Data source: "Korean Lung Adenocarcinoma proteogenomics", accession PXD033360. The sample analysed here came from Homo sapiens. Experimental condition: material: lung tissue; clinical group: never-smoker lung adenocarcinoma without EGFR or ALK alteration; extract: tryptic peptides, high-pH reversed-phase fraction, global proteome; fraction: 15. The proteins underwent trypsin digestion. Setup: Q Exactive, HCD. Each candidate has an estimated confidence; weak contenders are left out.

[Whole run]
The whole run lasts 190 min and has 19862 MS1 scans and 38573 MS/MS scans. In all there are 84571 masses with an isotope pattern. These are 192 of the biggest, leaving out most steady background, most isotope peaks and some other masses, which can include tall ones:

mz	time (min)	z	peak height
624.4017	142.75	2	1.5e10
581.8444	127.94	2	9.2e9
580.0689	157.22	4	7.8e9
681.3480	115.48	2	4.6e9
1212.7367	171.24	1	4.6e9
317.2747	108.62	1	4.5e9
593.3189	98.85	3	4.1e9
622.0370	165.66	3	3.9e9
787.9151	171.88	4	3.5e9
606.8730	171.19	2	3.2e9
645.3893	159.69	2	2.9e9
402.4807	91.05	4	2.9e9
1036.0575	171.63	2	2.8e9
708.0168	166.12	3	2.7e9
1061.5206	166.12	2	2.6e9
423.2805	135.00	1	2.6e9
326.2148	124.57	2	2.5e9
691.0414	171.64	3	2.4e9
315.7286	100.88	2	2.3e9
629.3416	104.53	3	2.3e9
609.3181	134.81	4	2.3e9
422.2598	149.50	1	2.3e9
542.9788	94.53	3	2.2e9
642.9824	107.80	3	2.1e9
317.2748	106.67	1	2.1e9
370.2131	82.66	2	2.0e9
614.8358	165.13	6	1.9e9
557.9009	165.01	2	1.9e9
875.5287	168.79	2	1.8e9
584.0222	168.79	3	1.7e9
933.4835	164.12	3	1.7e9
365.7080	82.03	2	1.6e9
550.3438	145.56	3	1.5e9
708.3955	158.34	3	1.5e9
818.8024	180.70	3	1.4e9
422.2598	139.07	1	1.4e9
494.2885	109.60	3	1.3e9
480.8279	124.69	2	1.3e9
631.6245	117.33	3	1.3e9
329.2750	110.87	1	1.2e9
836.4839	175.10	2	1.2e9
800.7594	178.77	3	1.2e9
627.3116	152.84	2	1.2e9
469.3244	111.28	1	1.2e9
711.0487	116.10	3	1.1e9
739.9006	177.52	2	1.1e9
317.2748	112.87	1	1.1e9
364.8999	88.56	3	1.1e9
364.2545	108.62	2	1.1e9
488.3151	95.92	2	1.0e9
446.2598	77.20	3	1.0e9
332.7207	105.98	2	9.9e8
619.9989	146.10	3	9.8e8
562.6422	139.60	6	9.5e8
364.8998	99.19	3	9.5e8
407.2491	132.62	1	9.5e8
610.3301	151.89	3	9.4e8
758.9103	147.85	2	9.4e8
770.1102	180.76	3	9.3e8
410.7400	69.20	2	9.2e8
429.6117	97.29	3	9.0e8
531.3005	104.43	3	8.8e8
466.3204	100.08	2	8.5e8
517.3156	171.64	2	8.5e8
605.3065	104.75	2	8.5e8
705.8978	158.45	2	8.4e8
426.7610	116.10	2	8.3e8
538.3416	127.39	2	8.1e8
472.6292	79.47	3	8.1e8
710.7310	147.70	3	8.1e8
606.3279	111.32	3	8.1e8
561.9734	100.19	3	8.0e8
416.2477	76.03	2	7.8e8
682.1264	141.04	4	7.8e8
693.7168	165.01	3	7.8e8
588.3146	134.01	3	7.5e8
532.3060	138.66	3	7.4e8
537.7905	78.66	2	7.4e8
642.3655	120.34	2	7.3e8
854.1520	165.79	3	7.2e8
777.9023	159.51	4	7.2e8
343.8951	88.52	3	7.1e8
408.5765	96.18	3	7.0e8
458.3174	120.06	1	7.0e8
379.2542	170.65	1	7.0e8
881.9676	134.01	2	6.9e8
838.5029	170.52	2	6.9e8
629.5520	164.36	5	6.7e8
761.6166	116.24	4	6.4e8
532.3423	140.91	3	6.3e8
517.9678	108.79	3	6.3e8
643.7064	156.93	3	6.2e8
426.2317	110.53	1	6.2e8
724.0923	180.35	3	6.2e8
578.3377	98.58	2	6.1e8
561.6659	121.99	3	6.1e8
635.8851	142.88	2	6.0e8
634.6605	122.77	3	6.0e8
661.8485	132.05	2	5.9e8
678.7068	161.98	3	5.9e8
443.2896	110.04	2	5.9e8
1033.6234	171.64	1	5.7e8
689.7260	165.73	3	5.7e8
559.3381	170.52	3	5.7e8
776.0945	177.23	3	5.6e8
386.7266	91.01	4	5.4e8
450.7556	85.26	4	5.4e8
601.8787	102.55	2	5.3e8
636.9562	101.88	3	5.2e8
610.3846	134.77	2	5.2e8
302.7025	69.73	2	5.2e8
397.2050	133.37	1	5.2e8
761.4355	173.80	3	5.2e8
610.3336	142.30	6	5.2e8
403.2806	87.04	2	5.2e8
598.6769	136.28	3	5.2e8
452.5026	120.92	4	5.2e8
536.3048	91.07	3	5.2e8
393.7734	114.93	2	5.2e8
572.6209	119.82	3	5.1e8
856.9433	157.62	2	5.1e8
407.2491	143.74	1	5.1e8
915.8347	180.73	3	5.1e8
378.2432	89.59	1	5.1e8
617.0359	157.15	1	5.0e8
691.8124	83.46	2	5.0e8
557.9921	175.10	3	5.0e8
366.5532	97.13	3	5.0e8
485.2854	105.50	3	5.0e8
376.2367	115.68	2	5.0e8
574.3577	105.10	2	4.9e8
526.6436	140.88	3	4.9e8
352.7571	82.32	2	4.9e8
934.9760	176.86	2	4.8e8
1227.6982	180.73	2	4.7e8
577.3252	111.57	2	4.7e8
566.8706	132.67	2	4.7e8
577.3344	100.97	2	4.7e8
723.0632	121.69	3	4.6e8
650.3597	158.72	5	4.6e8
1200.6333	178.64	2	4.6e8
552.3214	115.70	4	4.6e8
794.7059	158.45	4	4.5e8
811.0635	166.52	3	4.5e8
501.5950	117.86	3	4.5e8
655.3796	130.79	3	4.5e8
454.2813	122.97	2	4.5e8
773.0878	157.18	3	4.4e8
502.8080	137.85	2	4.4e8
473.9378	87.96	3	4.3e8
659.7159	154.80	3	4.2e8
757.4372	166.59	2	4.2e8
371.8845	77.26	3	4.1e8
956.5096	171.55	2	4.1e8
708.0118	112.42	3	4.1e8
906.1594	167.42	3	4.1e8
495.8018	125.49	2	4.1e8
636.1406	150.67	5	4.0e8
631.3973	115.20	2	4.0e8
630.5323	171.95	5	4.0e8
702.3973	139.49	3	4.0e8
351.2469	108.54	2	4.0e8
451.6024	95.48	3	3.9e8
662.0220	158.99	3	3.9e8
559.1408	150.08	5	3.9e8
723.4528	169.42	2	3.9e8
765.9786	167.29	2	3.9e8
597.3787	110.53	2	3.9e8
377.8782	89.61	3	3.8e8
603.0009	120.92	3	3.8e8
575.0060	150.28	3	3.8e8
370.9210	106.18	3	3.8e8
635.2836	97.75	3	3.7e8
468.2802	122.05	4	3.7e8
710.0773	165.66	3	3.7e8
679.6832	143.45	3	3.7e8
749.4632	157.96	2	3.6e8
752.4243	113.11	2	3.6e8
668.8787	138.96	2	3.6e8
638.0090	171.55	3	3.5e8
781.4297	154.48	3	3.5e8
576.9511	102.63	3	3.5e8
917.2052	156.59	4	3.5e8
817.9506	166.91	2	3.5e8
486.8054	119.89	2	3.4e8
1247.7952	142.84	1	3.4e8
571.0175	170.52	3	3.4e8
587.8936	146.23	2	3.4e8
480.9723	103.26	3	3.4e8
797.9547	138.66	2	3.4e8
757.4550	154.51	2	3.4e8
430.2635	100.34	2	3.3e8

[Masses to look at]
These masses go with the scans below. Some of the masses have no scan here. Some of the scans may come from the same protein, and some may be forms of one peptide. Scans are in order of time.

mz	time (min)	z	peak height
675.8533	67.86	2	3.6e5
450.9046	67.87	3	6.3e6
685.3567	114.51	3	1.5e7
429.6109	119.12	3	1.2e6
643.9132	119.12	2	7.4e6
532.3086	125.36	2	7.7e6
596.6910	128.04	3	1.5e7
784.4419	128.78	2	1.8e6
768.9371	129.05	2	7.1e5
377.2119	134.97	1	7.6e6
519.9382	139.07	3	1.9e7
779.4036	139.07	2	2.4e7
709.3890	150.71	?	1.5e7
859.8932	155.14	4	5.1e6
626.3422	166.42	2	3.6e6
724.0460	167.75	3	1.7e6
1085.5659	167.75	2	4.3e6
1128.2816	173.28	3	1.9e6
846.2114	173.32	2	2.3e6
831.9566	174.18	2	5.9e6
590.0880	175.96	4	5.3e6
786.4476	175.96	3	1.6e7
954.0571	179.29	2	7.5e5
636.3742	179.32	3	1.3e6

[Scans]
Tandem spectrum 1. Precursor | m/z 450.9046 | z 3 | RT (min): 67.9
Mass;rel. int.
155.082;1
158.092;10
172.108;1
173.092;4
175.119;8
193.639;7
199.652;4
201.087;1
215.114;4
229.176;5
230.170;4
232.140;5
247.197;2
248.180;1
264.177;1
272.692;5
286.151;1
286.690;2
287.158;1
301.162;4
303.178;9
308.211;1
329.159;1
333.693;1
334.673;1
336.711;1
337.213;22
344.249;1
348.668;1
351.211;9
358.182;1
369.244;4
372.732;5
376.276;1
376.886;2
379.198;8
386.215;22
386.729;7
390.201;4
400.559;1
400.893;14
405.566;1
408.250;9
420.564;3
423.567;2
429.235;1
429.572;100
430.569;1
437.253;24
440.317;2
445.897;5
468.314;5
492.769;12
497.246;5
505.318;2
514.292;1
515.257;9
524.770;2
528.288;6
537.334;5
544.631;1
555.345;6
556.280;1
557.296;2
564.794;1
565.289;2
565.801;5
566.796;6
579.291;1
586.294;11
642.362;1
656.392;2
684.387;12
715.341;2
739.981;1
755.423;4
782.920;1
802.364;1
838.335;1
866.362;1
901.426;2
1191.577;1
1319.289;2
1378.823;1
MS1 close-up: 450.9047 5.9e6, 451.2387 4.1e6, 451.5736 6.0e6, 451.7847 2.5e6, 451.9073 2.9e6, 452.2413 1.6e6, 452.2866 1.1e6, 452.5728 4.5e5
Match: [TMT6plex]-RVSEAEM[Oxidation]AGR
Assignment confidence: confident, 99%
Other possibilities: none close
Protein: Fibulin-2 (FBLN2, P98095)
Peak identities: 175.12 -> y1, 232.14 -> y2, 303.18 -> y3, 866.36 -> y8, 193.64 -> b1++, 286.69 -> b3++, 351.21 -> b4++, 386.73 -> b5++, 524.77 -> b7++, 158.09 -> y1-NH3, 215.11 -> y2-NH3, 286.15 -> y3-NH3, 386.22 -> y4-CH4SO, 515.26 -> y5-CH4SO, 586.29 -> y6-CH4SO, 715.34 -> y7-CH4SO, 802.36 -> y8-CH4SO, 468.31 -> b2-NH3, 555.35 -> b3-NH3, 684.39 -> b4-NH3, 755.42 -> b5-NH3, 429.57 -> precursor-CH4SO+++, 230.17 -> whole tag

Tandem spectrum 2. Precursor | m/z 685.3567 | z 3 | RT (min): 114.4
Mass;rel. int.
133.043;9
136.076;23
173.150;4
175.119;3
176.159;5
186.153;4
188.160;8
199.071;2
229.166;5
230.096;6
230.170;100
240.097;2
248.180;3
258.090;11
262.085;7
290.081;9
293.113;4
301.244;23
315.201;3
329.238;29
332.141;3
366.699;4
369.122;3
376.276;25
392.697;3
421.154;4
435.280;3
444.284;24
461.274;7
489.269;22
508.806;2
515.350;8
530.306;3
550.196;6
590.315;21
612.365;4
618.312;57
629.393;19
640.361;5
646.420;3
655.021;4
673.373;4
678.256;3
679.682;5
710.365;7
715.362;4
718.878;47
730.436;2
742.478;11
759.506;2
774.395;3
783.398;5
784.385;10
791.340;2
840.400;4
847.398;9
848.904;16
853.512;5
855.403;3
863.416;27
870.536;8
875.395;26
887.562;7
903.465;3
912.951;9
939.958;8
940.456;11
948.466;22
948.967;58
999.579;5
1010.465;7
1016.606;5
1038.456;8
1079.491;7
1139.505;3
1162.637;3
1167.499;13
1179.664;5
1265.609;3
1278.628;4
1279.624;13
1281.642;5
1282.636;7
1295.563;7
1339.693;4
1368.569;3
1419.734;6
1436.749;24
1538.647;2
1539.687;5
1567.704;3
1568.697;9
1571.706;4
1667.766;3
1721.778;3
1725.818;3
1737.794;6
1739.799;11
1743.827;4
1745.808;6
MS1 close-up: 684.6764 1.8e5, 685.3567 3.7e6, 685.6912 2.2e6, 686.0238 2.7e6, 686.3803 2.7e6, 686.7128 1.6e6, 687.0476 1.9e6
Match: [TMT6plex]-VC[Carbamidomethyl]EPC[Carbamidomethyl]YEQLNRK[TMT6plex]
Assignment confidence: confident, 99%
Other possibilities: none close
Protein: Hepatocyte growth factor-regulated tyrosine kinase substrate (HGS, O14964)
Peak identities: 376.28 -> y1, 646.42 -> y3, 759.51 -> y4, 887.56 -> y5, 444.28 -> y5++, 1016.61 -> y6, 508.81 -> y6++, 1179.66 -> y7, 1339.69 -> y8, 1436.75 -> y9, 718.88 -> y9++, 783.40 -> y10++, 1725.82 -> y11, 863.42 -> y11++, 329.24 -> b1, 489.27 -> b2, 618.31 -> b3, 715.36 -> b4, 875.40 -> b5, 1038.46 -> b6, 1167.50 -> b7, 1295.56 -> b8, 515.35 -> y2-NH3, 629.39 -> y3-NH3, 315.20 -> y3-NH3++, 742.48 -> y4-NH3, 870.54 -> y5-NH3, 999.58 -> y6-NH3, 1162.64 -> y7-NH3, 1419.73 -> y9-NH3, 710.37 -> y9-NH3++, 774.40 -> y10-H2O++, 301.24 -> a1, 461.27 -> a2, 590.32 -> a3, 847.40 -> a5, 1010.47 -> a6, 1139.51 -> a7, 679.68 -> precursor-NH3+++, 230.10 -> int. PC[Carbamidomethyl]-CO, 258.09 -> int. PC[Carbamidomethyl], 262.09 -> int. C[Carbamidomethyl]E-CO, 290.08 -> int. C[Carbamidomethyl]E, 293.11 -> int. YE, 421.15 -> int. PC[Carbamidomethyl]Y, 550.20 -> int. EPC[Carbamidomethyl]Y, 678.26 -> int. PC[Carbamidomethyl]YEQ, 791.34 -> int. PC[Carbamidomethyl]YEQL, 133.04 -> imm C(cam), 136.08 -> imm Y, 230.17 -> whole tag

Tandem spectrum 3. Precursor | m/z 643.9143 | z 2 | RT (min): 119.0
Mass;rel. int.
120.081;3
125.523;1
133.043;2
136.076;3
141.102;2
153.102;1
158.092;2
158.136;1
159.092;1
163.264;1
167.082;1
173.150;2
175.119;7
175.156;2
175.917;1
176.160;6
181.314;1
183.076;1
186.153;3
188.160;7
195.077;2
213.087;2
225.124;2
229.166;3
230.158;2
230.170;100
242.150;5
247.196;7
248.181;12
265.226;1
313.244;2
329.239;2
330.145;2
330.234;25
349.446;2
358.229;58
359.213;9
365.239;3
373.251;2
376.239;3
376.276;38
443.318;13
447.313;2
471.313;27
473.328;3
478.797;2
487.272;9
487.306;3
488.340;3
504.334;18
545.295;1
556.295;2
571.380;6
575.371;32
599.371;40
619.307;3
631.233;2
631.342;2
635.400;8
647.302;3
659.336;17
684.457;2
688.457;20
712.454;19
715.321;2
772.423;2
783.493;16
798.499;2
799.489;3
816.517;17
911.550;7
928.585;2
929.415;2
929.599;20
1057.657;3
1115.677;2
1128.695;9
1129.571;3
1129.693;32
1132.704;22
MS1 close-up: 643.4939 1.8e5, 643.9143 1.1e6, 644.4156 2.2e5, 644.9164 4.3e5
Match: [TMT6plex]-QIQLAQK[TMT6plex]
Assignment confidence: confident, 99%
Other possibilities: none close
Protein: Hepatocyte growth factor-regulated tyrosine kinase substrate (HGS, O14964)
Peak identities: 376.28 -> y1, 504.33 -> y2, 575.37 -> y3, 688.46 -> y4, 816.52 -> y5, 929.60 -> y6, 358.23 -> b1, 471.31 -> b2, 599.37 -> b3, 712.45 -> b4, 783.49 -> b5, 911.55 -> b6, 487.31 -> y2-NH3, 799.49 -> y5-NH3, 330.23 -> a1, 443.32 -> a2, 571.38 -> a3, 684.46 -> a4, 635.40 -> precursor-NH3++, 242.15 -> int. IQ, 230.17 -> whole tag

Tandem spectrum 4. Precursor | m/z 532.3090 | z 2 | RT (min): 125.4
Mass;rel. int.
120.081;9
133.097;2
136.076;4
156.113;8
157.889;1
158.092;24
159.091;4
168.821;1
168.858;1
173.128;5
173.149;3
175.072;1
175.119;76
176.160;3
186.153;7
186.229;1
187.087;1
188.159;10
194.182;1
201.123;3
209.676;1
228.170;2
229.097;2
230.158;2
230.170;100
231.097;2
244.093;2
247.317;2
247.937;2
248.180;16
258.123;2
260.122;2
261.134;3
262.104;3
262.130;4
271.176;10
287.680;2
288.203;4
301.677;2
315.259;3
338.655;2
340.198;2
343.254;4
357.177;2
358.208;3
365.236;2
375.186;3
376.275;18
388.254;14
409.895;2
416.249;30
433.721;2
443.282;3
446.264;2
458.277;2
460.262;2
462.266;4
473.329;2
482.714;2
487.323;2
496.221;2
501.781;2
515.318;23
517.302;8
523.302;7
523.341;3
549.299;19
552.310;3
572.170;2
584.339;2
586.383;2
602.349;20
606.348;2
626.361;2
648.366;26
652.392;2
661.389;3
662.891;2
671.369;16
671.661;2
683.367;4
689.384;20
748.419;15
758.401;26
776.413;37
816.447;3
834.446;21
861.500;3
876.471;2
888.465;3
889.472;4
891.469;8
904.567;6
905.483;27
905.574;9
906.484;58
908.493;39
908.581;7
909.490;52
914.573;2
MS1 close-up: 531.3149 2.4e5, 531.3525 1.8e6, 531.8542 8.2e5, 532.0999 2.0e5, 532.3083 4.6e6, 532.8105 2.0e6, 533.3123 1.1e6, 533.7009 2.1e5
Match: [TMT6plex]-WVSSSLR
Assignment confidence: confident, 98%
Other possibilities: none close
Protein: Butyrophilin subfamily 3 member A1 (BTN3A1, O00481) (or a close relative)
Peak identities: 175.12 -> y1, 288.20 -> y2, 462.27 -> y4, 549.30 -> y5, 648.37 -> y6, 416.25 -> b1, 515.32 -> b2, 602.35 -> b3, 689.38 -> b4, 776.41 -> b5, 158.09 -> y1-NH3, 271.18 -> y2-NH3, 358.21 -> y3-NH3, 584.34 -> b3-H2O, 671.37 -> b4-H2O, 758.40 -> b5-H2O, 388.25 -> a1, 487.32 -> a2, 661.39 -> a4, 748.42 -> a5, 523.30 -> precursor-H2O++, 244.09 -> int. SSS-H2O, 262.10 -> int. SSS, 375.19 -> int. SSSL, 159.09 -> imm W, 230.17 -> whole tag

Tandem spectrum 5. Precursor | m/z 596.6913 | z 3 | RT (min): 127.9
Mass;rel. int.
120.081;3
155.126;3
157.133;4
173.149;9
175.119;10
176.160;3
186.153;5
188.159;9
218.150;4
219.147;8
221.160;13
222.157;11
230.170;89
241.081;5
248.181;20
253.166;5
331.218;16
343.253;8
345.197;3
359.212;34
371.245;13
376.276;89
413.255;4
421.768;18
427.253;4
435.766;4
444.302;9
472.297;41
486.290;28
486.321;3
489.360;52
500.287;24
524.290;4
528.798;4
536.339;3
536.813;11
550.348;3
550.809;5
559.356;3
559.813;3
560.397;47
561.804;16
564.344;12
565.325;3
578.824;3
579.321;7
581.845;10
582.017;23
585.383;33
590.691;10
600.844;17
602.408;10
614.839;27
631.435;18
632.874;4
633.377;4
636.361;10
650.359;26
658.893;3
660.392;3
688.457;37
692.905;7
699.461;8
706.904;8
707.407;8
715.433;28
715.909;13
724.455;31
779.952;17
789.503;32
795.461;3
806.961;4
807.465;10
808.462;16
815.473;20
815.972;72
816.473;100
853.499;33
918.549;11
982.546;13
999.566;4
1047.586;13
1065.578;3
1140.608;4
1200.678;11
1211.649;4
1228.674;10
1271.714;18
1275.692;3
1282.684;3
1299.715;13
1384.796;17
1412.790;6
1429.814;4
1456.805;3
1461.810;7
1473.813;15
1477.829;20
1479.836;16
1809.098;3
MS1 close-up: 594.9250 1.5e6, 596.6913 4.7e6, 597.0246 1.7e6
Match: [TMT6plex]-ELLREETGAALK[TMT6plex]
Assignment confidence: confident, 99%
Other possibilities: none close
Protein: Collagen alpha-1(XVIII) chain (COL18A1, P39060)
Peak identities: 376.28 -> y1, 489.36 -> y2, 560.40 -> y3, 631.44 -> y4, 688.46 -> y5, 789.50 -> y6, 918.55 -> y7, 1047.59 -> y8, 658.89 -> y10++, 715.43 -> y11++, 359.21 -> b1, 472.30 -> b2, 585.38 -> b3, 371.25 -> b4++, 435.77 -> b5++, 999.57 -> b6, 500.29 -> b6++, 550.81 -> b7++, 579.32 -> b8++, 1228.67 -> b9, 614.84 -> b9++, 1299.72 -> b10, 650.36 -> b10++, 1412.79 -> b11, 706.90 -> b11++, 724.46 -> b4-NH3, 853.50 -> b5-NH3, 427.25 -> b5-NH3++, 982.55 -> b6-NH3, 1140.61 -> b8-NH3, 1211.65 -> b9-NH3, 1282.68 -> b10-NH3, 331.22 -> a1, 444.30 -> a2, 1200.68 -> a9, 1271.71 -> a10, 1384.80 -> a11, 590.69 -> precursor-H2O+++, 230.17 -> whole tag, 707.41 -> b11++ 13C

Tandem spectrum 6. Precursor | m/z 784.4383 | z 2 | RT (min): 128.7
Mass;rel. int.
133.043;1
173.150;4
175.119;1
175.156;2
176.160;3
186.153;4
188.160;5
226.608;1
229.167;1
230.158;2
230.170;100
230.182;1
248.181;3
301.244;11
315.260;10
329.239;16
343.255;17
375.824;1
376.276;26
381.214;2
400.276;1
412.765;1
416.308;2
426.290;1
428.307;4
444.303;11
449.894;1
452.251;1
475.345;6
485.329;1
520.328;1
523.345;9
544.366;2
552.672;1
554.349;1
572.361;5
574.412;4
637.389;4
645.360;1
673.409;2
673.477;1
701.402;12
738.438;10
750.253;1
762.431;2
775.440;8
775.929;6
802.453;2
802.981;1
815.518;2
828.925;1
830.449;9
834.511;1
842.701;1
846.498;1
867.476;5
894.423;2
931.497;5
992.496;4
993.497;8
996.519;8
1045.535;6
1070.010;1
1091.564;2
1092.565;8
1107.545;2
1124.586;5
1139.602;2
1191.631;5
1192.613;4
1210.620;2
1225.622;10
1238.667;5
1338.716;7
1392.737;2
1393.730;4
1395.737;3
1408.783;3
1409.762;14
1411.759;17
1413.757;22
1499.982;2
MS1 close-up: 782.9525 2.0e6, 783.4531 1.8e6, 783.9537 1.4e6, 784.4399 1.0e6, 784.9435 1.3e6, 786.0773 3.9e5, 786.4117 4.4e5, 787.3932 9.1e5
Match: [TMT6plex]-LTQEETNFK[TMT6plex]
Assignment confidence: confident, 99%
Other possibilities: none close
Protein: Structural maintenance of chromosomes protein 4 (SMC4, Q9NTJ3)
Peak identities: 376.28 -> y1, 523.35 -> y2, 637.39 -> y3, 738.44 -> y4, 867.48 -> y5, 996.52 -> y6, 1124.59 -> y7, 1225.62 -> y8, 343.26 -> b1, 444.30 -> b2, 572.36 -> b3, 701.40 -> b4, 830.45 -> b5, 931.50 -> b6, 1045.54 -> b7, 1192.61 -> b8, 1107.55 -> y7-NH3, 426.29 -> b2-H2O, 554.35 -> b3-H2O, 315.26 -> a1, 416.31 -> a2, 544.37 -> a3, 673.41 -> a4, 802.45 -> a5, 775.44 -> precursor-H2O++, 775.93 -> precursor-NH3++, 230.17 -> whole tag

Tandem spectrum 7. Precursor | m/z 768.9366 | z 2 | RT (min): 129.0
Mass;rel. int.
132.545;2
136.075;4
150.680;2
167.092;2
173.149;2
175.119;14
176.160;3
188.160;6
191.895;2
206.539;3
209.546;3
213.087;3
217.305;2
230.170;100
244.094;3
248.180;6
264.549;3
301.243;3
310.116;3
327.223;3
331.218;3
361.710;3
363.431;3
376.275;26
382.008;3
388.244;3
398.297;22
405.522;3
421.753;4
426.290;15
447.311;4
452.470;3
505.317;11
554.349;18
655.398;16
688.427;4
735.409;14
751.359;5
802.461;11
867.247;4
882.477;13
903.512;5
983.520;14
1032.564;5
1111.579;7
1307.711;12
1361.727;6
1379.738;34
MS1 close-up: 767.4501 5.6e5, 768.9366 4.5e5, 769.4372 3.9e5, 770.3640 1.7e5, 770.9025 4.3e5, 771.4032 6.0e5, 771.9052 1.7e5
Match: [TMT6plex]-PVQTFTEEK[TMT6plex]
Assignment confidence: confident, 99%
Other possibilities: none close
Protein: Tropomodulin-3 (TMOD3, Q9NYL9)
Peak identities: 376.28 -> y1, 505.32 -> y2, 735.41 -> y4, 882.48 -> y5, 983.52 -> y6, 1111.58 -> y7, 327.22 -> b1, 426.29 -> b2, 554.35 -> b3, 655.40 -> b4, 802.46 -> b5, 903.51 -> b6, 1032.56 -> b7, 398.30 -> a2, 230.17 -> whole tag

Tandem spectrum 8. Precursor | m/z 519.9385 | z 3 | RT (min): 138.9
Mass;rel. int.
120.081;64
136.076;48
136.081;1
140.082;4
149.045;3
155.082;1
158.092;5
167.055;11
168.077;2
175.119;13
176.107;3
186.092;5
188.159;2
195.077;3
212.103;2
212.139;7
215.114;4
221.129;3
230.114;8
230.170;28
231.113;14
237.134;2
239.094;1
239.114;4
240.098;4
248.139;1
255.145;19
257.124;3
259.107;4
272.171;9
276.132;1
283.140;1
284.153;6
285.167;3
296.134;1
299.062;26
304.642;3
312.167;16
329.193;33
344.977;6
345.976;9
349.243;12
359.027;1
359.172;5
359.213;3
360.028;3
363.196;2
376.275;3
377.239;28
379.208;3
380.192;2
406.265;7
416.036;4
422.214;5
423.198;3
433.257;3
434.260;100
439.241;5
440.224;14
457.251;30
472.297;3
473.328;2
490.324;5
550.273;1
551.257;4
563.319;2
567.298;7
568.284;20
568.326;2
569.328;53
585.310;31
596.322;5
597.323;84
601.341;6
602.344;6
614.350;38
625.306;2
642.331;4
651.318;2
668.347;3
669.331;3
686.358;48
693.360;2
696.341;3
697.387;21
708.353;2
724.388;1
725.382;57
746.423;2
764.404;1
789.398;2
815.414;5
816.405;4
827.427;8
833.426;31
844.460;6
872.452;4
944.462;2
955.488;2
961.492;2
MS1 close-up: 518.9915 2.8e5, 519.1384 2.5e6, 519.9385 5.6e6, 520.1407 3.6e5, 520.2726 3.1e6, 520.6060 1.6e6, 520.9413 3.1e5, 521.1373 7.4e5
Match: [TMT6plex]-FGYQFTQQGPR
Assignment confidence: confident, 99%
Other possibilities: none close
Protein: Tropomodulin-3 (TMOD3, Q9NYL9)
Peak identities: 175.12 -> y1, 272.17 -> y2, 329.19 -> y3, 457.25 -> y4, 585.31 -> y5, 686.36 -> y6, 833.43 -> y7, 961.49 -> y8, 377.24 -> b1, 434.26 -> b2, 597.32 -> b3, 725.38 -> b4, 872.45 -> b5, 158.09 -> y1-NH3, 255.15 -> y2-NH3, 312.17 -> y3-NH3, 439.24 -> y4-H2O, 440.22 -> y4-NH3, 568.28 -> y5-NH3, 668.35 -> y6-H2O, 669.33 -> y6-NH3, 815.41 -> y7-H2O, 816.41 -> y7-NH3, 944.46 -> y8-NH3, 708.35 -> b4-NH3, 955.49 -> b6-H2O, 349.24 -> a1, 406.27 -> a2, 569.33 -> a3, 697.39 -> a4, 844.46 -> a5, 155.08 -> int. GP, 212.10 -> int. TQ-H2O, 230.11 -> int. TQ, 248.14 -> int. QF-CO, 257.12 -> int. QQ, 276.13 -> int. QF, 283.14 -> int. QGP, 120.08 -> imm F, 136.08 -> imm Y, 230.17 -> whole tag

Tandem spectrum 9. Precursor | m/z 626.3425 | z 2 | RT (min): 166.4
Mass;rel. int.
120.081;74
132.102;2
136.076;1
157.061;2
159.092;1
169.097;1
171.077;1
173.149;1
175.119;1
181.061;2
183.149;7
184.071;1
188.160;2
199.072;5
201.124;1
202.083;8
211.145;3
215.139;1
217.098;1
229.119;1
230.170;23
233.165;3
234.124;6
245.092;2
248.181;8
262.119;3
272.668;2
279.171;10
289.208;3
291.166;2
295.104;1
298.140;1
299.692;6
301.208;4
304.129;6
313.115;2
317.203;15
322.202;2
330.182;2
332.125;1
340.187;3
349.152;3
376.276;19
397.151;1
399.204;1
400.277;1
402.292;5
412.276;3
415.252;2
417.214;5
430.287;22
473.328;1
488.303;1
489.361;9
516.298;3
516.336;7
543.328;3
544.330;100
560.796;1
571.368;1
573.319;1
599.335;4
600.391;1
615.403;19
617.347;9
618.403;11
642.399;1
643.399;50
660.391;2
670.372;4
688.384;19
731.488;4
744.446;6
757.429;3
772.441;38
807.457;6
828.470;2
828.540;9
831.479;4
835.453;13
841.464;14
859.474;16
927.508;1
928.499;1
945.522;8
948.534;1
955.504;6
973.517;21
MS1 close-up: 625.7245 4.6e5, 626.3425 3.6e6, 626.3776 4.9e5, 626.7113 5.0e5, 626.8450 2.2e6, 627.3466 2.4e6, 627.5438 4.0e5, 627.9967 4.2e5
Match: [TMT6plex]-SLNVESNFI
Assignment confidence: confident, 99%
Other possibilities: none close
Protein: Tropomodulin-3 (TMOD3, Q9NYL9)
Peak identities: 132.10 -> y1, 279.17 -> y2, 317.20 -> b1, 430.29 -> b2, 544.33 -> b3, 643.40 -> b4, 772.44 -> b5, 859.47 -> b6, 973.52 -> b7, 412.28 -> b2-H2O, 841.46 -> b6-H2O, 955.50 -> b7-H2O, 289.21 -> a1, 402.29 -> a2, 516.34 -> a3, 615.40 -> a4, 744.45 -> a5, 831.48 -> a6, 945.52 -> a7, 184.07 -> int. SN-H2O, 201.12 -> int. VE-CO, 202.08 -> int. SN, 229.12 -> int. VE, 234.12 -> int. NF-CO, 262.12 -> int. NF, 349.15 -> int. SNF, 120.08 -> imm F, 230.17 -> whole tag

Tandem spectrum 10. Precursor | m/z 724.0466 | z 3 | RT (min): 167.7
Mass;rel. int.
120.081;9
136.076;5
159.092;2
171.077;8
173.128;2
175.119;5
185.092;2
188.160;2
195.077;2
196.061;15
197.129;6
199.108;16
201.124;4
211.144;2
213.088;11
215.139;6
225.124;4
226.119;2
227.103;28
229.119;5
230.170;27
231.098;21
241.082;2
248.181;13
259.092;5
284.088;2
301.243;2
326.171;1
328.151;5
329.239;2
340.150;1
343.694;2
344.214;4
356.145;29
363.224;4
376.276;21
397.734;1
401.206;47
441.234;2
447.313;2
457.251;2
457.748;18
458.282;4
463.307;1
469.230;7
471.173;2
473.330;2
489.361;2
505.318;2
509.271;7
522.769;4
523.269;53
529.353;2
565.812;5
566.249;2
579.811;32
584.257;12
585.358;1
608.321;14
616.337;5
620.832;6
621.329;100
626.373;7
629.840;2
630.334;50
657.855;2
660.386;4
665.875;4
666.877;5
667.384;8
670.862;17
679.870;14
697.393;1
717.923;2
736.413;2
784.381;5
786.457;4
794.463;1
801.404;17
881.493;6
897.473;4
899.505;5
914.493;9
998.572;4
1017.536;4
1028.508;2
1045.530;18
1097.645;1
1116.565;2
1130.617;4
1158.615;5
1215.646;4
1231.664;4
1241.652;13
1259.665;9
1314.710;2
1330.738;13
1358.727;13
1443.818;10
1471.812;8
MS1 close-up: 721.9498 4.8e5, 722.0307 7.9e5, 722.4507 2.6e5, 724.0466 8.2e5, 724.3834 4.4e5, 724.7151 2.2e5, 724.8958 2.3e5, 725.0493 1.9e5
Match: [TMT6plex]-RGNEDIMITVIPEEIDP
Assignment confidence: confident, 99%
Other possibilities: none close
Protein: Serine protease HTRA1 (HTRA1, Q92743)
Peak identities: 231.10 -> y2, 343.69 -> b4++, 801.40 -> b5, 401.21 -> b5++, 914.49 -> b6, 457.75 -> b6++, 1045.53 -> b7, 523.27 -> b7++, 1158.62 -> b8, 579.81 -> b8++, 1259.67 -> b9, 630.33 -> b9++, 1358.73 -> b10, 679.87 -> b10++, 1471.81 -> b11, 736.41 -> b11++, 213.09 -> y2-H2O, 326.17 -> y3-H2O, 584.26 -> y5-H2O, 784.38 -> b5-NH3, 1028.51 -> b7-NH3, 1241.65 -> b9-H2O, 621.33 -> b9-H2O++, 670.86 -> b10-H2O++, 1017.54 -> a7, 1130.62 -> a8, 1231.66 -> a9, 1330.74 -> a10, 1443.82 -> a11, 173.13 -> int. TV-CO, 197.13 -> int. IT-H2O, 199.11 -> int. PE-CO, 201.12 -> int. TV, 211.14 -> int. IP, 215.14 -> int. IT, 227.10 -> int. PE, 229.12 -> int. DI, 241.08 -> int. EE-H2O, 259.09 -> int. EE, 356.15 -> int. PEE, 469.23 -> int. IPEE, 230.17 -> whole tag

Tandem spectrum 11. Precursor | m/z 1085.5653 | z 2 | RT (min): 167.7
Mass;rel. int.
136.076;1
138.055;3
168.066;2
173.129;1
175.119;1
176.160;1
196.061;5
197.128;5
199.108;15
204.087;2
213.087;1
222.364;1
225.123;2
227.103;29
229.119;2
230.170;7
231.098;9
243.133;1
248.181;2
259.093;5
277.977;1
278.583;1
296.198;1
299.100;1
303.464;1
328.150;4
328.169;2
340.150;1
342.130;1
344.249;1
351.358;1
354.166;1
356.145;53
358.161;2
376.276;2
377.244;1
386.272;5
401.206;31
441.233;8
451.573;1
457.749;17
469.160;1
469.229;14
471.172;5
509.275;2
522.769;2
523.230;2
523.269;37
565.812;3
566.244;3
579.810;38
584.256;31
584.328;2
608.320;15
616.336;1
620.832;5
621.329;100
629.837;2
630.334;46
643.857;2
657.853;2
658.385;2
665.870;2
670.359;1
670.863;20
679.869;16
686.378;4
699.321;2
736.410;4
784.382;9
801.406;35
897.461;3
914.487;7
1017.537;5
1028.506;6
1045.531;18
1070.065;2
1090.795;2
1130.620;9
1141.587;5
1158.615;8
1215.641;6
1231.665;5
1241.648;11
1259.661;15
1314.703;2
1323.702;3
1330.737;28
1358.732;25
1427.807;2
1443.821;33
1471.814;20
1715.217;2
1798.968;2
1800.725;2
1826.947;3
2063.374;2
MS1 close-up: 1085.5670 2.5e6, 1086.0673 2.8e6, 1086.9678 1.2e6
Same neutral mass as scan 10, in a different charge state and at about the same time. Recurring here: scan 10's b8++, b9, b9++, b10, b10++, b11, b11++ and y2.
Match: [TMT6plex]-RGNEDIMITVIPEEIDP
Assignment confidence: confident, 99%
Other possibilities: none close
Protein: Serine protease HTRA1 (HTRA1, Q92743)
Peak identities: 231.10 -> y2, 699.32 -> y6, 386.27 -> b1, 686.38 -> b4, 801.41 -> b5, 914.49 -> b6, 1045.53 -> b7, 1158.62 -> b8, 579.81 -> b8++, 1259.66 -> b9, 630.33 -> b9++, 1358.73 -> b10, 679.87 -> b10++, 1471.81 -> b11, 736.41 -> b11++, 1826.95 -> b14, 213.09 -> y2-H2O, 584.26 -> y5-H2O, 784.38 -> b5-NH3, 897.46 -> b6-NH3, 1028.51 -> b7-NH3, 1141.59 -> b8-NH3, 1241.65 -> b9-H2O, 621.33 -> b9-H2O++, 670.86 -> b10-H2O++, 658.39 -> a4, 1017.54 -> a7, 1130.62 -> a8, 1231.67 -> a9, 1330.74 -> a10, 1443.82 -> a11, 1798.97 -> a14, 199.11 -> int. PE-CO, 225.12 -> int. EI-H2O, 227.10 -> int. PE, 229.12 -> int. DI, 243.13 -> int. EI, 259.09 -> int. EE, 340.15 -> int. EDI-H2O, 356.15 -> int. PEE, 358.16 -> int. EDI, 469.23 -> int. IPEE, 230.17 -> whole tag

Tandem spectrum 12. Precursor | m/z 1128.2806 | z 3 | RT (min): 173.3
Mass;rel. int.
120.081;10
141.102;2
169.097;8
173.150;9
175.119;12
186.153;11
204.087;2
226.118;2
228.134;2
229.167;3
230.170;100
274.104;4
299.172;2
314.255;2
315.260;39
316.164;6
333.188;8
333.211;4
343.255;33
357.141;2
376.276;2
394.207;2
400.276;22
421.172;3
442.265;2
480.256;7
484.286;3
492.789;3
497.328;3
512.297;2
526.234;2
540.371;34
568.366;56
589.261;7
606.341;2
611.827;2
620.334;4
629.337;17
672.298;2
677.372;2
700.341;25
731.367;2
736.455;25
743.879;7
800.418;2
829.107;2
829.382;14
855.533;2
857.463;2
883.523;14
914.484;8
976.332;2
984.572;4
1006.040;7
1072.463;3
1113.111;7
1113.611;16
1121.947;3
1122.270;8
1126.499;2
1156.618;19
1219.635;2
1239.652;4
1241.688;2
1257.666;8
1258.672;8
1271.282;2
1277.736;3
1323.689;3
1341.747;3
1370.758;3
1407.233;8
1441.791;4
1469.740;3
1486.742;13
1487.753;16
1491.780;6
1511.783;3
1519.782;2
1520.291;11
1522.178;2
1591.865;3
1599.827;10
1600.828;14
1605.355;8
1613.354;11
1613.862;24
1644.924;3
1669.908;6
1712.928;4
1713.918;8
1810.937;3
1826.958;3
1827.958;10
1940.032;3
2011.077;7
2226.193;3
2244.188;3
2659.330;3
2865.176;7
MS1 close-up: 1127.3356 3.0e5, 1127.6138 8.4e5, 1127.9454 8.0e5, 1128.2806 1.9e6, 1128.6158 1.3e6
Match: [TMT6plex]-IGPAPAFTGDTIALNIIK[TMT6plex]GNEEGYFGTR at M+2
Assignment confidence: confident, 98%
Other possibilities: none close
Protein: Fibulin-2 (FBLN2, P98095)
Peak identities: 175.12 -> y1, 333.19 -> y3, 480.26 -> y4, 700.34 -> y6, 829.38 -> y7, 1072.46 -> y9, 1486.74 -> y11, 743.88 -> y11++, 1599.83 -> y12, 800.42 -> y12++, 1712.93 -> y13, 1826.96 -> y14, 1940.03 -> y15, 2011.08 -> y16, 1006.04 -> y16++, 1113.11 -> y18++, 1407.23 -> y24++, 1519.78 -> y27++, 343.26 -> b1, 400.28 -> b2, 497.33 -> b3, 568.37 -> b4, 736.46 -> b6, 883.52 -> b7, 984.57 -> b8, 1156.62 -> b10, 1257.67 -> b11, 1370.76 -> b12, 1441.79 -> b13, 316.16 -> y3-NH3, 1239.65 -> b11-H2O, 315.26 -> a1, 540.37 -> a4, 855.53 -> a7, 1121.95 -> precursor-NH3+++, 141.10 -> int. PA-CO, 169.10 -> int. PA, 226.12 -> int. GPA, 228.13 -> int. LN, 274.10 -> int. TGD, 299.17 -> int. ALN, 421.17 -> int. FTGD, 589.26 -> int. PAFTGD, 120.08 -> imm F, 230.17 -> whole tag, 1113.61 -> y18++ 13C, 1258.67 -> b11 13C, 1487.75 -> y11 13C, 1520.29 -> y27++ 13C, 1600.83 -> y12 13C, 1713.92 -> y13 13C, 1827.96 -> y14 13C

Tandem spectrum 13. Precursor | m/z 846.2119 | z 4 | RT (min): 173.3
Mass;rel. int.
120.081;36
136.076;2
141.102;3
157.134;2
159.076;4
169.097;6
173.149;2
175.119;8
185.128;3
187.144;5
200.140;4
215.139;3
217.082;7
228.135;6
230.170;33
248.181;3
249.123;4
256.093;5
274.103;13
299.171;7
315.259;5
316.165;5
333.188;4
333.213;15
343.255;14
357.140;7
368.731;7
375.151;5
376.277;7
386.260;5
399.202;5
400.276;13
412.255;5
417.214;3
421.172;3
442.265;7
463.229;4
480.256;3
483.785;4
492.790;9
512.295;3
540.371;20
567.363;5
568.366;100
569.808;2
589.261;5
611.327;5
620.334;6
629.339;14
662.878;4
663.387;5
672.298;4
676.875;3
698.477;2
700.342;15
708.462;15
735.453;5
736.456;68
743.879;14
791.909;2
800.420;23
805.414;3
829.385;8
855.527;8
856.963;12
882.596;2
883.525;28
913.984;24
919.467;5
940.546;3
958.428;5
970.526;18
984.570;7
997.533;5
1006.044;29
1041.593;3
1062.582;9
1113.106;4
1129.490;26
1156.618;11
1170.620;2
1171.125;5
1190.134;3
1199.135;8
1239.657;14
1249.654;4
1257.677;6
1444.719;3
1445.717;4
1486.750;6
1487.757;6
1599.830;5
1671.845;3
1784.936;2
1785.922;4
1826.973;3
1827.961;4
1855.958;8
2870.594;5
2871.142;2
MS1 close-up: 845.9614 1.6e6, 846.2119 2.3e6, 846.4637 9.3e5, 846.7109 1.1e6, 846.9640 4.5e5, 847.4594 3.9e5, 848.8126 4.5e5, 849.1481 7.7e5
Match: [TMT6plex]-IGPAPAFTGDTIALNIIK[TMT6plex]GNEEGYFGTR at M+1
Assignment confidence: confident, 99%
Other possibilities: none close
Protein: Fibulin-2 (FBLN2, P98095)
Peak identities: 175.12 -> y1, 333.19 -> y3, 480.26 -> y4, 700.34 -> y6, 829.39 -> y7, 958.43 -> y8, 1129.49 -> y10, 1486.75 -> y11, 743.88 -> y11++, 1599.83 -> y12, 800.42 -> y12++, 856.96 -> y13++, 1826.97 -> y14, 913.98 -> y14++, 970.53 -> y15++, 1006.04 -> y16++, 1062.58 -> y17++, 1113.11 -> y18++, 1170.62 -> y19++, 1199.14 -> y20++, 1249.65 -> y21++, 343.26 -> b1, 400.28 -> b2, 568.37 -> b4, 736.46 -> b6, 883.53 -> b7, 984.57 -> b8, 1041.59 -> b9, 1156.62 -> b10, 1257.68 -> b11, 316.17 -> y3-NH3, 463.23 -> y4-NH3, 791.91 -> y12-NH3++, 997.53 -> y16-NH3++, 1190.13 -> y20-H2O++, 1239.66 -> b11-H2O, 315.26 -> a1, 540.37 -> a4, 708.46 -> a6, 855.53 -> a7, 141.10 -> int. PA-CO, 157.13 -> int. IA-CO, 159.08 -> int. TG, 169.10 -> int. PA, 185.13 -> int. IA, 187.14 -> int. TI-CO, 200.14 -> int. LN-CO, 215.14 -> int. TI, 217.08 -> int. DT, 228.14 -> int. LN, 249.12 -> int. FT, 256.09 -> int. TGD-H2O, 274.10 -> int. TGD, 299.17 -> int. ALN, 375.15 -> int. TGDT, 412.26 -> int. IALN, 417.21 -> int. PAFT, 421.17 -> int. FTGD, 589.26 -> int. PAFTGD, 698.48 -> int. NIIK[TMT6plex], 120.08 -> imm F, 136.08 -> imm Y, 230.17 -> whole tag, 1171.13 -> y19++ 13C, 1487.76 -> y11 13C, 1827.96 -> y14 13C

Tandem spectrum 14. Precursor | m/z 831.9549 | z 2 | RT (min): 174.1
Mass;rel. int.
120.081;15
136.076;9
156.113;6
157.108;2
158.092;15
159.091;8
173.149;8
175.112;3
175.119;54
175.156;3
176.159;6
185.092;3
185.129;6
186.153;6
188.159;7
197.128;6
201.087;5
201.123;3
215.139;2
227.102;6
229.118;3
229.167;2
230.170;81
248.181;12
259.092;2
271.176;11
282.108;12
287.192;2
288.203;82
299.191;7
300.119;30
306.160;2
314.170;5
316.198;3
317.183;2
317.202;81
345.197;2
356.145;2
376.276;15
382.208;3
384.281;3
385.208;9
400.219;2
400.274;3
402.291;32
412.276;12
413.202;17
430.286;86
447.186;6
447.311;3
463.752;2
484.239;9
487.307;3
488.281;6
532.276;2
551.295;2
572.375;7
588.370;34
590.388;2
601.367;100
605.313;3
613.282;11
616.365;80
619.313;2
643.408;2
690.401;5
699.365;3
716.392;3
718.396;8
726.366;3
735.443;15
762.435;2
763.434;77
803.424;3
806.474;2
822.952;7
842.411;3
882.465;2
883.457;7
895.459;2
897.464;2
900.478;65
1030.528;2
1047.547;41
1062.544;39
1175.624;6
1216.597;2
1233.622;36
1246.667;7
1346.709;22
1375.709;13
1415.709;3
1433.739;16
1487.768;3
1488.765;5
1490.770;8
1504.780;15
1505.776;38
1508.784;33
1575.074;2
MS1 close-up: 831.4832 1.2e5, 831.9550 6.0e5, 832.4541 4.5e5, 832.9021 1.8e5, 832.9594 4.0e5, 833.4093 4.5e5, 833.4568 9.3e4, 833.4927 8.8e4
Match: [TMT6plex]-SLWFPSDLAELR
Assignment confidence: confident, 99%
Other possibilities: none close
Protein: Transmembrane protein 41A (TMEM41A, Q96HV5)
Peak identities: 175.12 -> y1, 288.20 -> y2, 488.28 -> y4, 601.37 -> y5, 716.39 -> y6, 803.42 -> y7, 900.48 -> y8, 1047.55 -> y9, 1233.62 -> y10, 1346.71 -> y11, 317.20 -> b1, 430.29 -> b2, 616.37 -> b3, 763.43 -> b4, 1062.54 -> b7, 1175.62 -> b8, 1246.67 -> b9, 1375.71 -> b10, 157.11 -> y1-H2O, 158.09 -> y1-NH3, 271.18 -> y2-NH3, 400.22 -> y3-NH3, 699.37 -> y6-NH3, 882.47 -> y8-H2O, 883.46 -> y8-NH3, 1030.53 -> y9-NH3, 1216.60 -> y10-NH3, 412.28 -> b2-H2O, 402.29 -> a2, 588.37 -> a3, 735.44 -> a4, 822.95 -> precursor-H2O++, 185.09 -> int. PS, 185.13 -> int. LA, 201.09 -> int. AE, 201.12 -> int. DL-CO, 229.12 -> int. DL, 282.11 -> int. PSD-H2O, 300.12 -> int. PSD, 314.17 -> int. LAE, 413.20 -> int. PSDL, 447.19 -> int. FPSD, 484.24 -> int. PSDLA, 613.28 -> int. PSDLAE, 120.08 -> imm F, 159.09 -> imm W, 230.17 -> whole tag

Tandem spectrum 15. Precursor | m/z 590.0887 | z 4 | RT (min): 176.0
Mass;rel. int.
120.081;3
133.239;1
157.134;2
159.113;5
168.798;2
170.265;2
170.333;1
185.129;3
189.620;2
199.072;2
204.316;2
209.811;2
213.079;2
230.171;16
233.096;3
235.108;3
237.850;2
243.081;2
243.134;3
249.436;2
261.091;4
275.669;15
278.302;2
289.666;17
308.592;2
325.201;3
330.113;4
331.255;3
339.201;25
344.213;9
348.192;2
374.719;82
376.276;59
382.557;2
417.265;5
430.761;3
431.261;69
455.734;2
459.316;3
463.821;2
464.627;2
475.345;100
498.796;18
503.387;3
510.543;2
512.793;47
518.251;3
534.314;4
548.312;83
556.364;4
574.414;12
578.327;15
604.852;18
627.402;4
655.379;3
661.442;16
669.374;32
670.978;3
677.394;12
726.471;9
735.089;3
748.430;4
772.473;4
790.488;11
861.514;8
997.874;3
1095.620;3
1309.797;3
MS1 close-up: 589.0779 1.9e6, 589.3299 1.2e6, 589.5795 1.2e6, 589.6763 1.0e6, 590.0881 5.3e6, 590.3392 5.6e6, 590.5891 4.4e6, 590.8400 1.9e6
Match: [TMT6plex]-NPHVALYALEVMESVVK[TMT6plex]
Assignment confidence: confident, 99%
Other possibilities: none close
Protein: Hepatocyte growth factor-regulated tyrosine kinase substrate (HGS, O14964)
Peak identities: 376.28 -> y1, 475.35 -> y2, 574.41 -> y3, 661.44 -> y4, 790.49 -> y5, 344.21 -> b1, 578.33 -> b3, 289.67 -> b3++, 677.39 -> b4, 339.20 -> b4++, 748.43 -> b5, 374.72 -> b5++, 861.51 -> b6, 431.26 -> b6++, 512.79 -> b7++, 1095.62 -> b8, 548.31 -> b8++, 604.85 -> b9++, 669.37 -> b10++, 772.47 -> y5-H2O, 157.13 -> int. AL-CO, 185.13 -> int. AL, 233.10 -> int. ME-CO, 235.11 -> int. YA, 243.08 -> int. ME-H2O, 243.13 -> int. LE, 261.09 -> int. ME, 348.19 -> int. ALY, 230.17 -> whole tag

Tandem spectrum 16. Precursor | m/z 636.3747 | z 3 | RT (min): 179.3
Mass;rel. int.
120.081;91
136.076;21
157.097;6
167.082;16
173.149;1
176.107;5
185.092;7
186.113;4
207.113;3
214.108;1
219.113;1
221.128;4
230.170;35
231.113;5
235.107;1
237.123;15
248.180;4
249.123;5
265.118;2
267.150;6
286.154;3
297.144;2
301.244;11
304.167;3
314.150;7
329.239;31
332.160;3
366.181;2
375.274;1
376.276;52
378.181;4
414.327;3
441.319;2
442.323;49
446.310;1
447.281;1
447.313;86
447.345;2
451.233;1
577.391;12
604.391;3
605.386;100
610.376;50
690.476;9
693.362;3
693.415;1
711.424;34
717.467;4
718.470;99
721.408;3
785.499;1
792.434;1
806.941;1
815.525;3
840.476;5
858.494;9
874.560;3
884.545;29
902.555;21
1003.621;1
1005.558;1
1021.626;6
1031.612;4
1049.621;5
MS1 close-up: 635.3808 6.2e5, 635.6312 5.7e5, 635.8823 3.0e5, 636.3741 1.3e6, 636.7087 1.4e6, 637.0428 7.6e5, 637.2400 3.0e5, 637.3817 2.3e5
Match: [TMT6plex]-VLYLPSFFTYAK[TMT6plex]
Assignment confidence: confident, 99%
Other possibilities: none close
Protein: Mitochondrial carrier homolog 1 (MTCH1, Q9NZJ7)
Peak identities: 376.28 -> y1, 447.31 -> y2, 610.38 -> y3, 711.42 -> y4, 858.49 -> y5, 1005.56 -> y6, 329.24 -> b1, 442.32 -> b2, 605.39 -> b3, 718.47 -> b4, 815.53 -> b5, 902.56 -> b6, 1049.62 -> b7, 693.42 -> y4-H2O, 840.48 -> y5-H2O, 884.55 -> b6-H2O, 1031.61 -> b7-H2O, 301.24 -> a1, 414.33 -> a2, 577.39 -> a3, 690.48 -> a4, 874.56 -> a6, 1021.63 -> a7, 157.10 -> int. PS-CO, 167.08 -> int. PS-H2O, 185.09 -> int. PS, 207.11 -> int. SF-CO, 221.13 -> int. FT-CO, 231.11 -> int. FT-H2O, 235.11 -> int. SF, 237.12 -> int. TY-CO, 249.12 -> int. FT, 265.12 -> int. TY, 314.15 -> int. PSF-H2O, 332.16 -> int. PSF, 120.08 -> imm F, 136.08 -> imm Y, 230.17 -> whole tag

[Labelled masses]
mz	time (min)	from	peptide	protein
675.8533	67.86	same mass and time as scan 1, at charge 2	[TMT6plex]-RVSEAEM[Oxidation]AGR	FBLN2
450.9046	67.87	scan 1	[TMT6plex]-RVSEAEM[Oxidation]AGR	FBLN2
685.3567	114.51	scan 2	[TMT6plex]-VC[Carbamidomethyl]EPC[Carbamidomethyl]YEQLNRK[TMT6plex]	HGS
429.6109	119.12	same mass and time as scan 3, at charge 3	[TMT6plex]-QIQLAQK[TMT6plex]	HGS
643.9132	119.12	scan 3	[TMT6plex]-QIQLAQK[TMT6plex]	HGS
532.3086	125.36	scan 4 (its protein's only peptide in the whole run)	[TMT6plex]-WVSSSLR	BTN3A1 (or a close relative) (rests on one peptide)
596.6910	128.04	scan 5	[TMT6plex]-ELLREETGAALK[TMT6plex]	COL18A1
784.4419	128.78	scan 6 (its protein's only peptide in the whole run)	[TMT6plex]-LTQEETNFK[TMT6plex]	SMC4 (rests on one peptide)
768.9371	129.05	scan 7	[TMT6plex]-PVQTFTEEK[TMT6plex]	TMOD3
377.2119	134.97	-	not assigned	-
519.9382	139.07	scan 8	[TMT6plex]-FGYQFTQQGPR	TMOD3
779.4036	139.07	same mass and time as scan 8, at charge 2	[TMT6plex]-FGYQFTQQGPR	TMOD3
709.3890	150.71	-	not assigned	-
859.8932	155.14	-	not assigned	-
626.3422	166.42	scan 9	[TMT6plex]-SLNVESNFI	TMOD3
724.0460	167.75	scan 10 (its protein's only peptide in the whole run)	[TMT6plex]-RGNEDIMITVIPEEIDP	HTRA1 (rests on one peptide)
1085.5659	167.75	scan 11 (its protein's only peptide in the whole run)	[TMT6plex]-RGNEDIMITVIPEEIDP	HTRA1 (rests on one peptide)
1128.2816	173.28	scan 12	[TMT6plex]-IGPAPAFTGDTIALNIIK[TMT6plex]GNEEGYFGTR at M+2	FBLN2
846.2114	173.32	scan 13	[TMT6plex]-IGPAPAFTGDTIALNIIK[TMT6plex]GNEEGYFGTR at M+1	FBLN2
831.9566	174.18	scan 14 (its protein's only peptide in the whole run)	[TMT6plex]-SLWFPSDLAELR	TMEM41A (rests on one peptide)
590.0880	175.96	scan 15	[TMT6plex]-NPHVALYALEVMESVVK[TMT6plex]	HGS
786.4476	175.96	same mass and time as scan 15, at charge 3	[TMT6plex]-NPHVALYALEVMESVVK[TMT6plex]	HGS
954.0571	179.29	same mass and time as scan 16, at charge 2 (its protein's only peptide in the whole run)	[TMT6plex]-VLYLPSFFTYAK[TMT6plex]	MTCH1 (rests on one peptide)
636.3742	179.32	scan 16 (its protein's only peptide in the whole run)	[TMT6plex]-VLYLPSFFTYAK[TMT6plex]	MTCH1 (rests on one peptide)

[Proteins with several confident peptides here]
- Scans 1, 12 and 13: 2 peptides of Fibulin-2 (FBLN2, P98095). These scans cover residues 576-585 and 1106-1133 of its 1184 residues.
- Scans 2, 3 and 15: 3 peptides of Hepatocyte growth factor-regulated tyrosine kinase substrate (HGS, O14964). These scans cover residues 57-73, 211-222 and 507-513 of its 777 residues.
- Scans 7, 8 and 9: 3 peptides of Tropomodulin-3 (TMOD3, Q9NYL9). These scans cover residues 104-112, 259-267 and 318-328 of its 352 residues.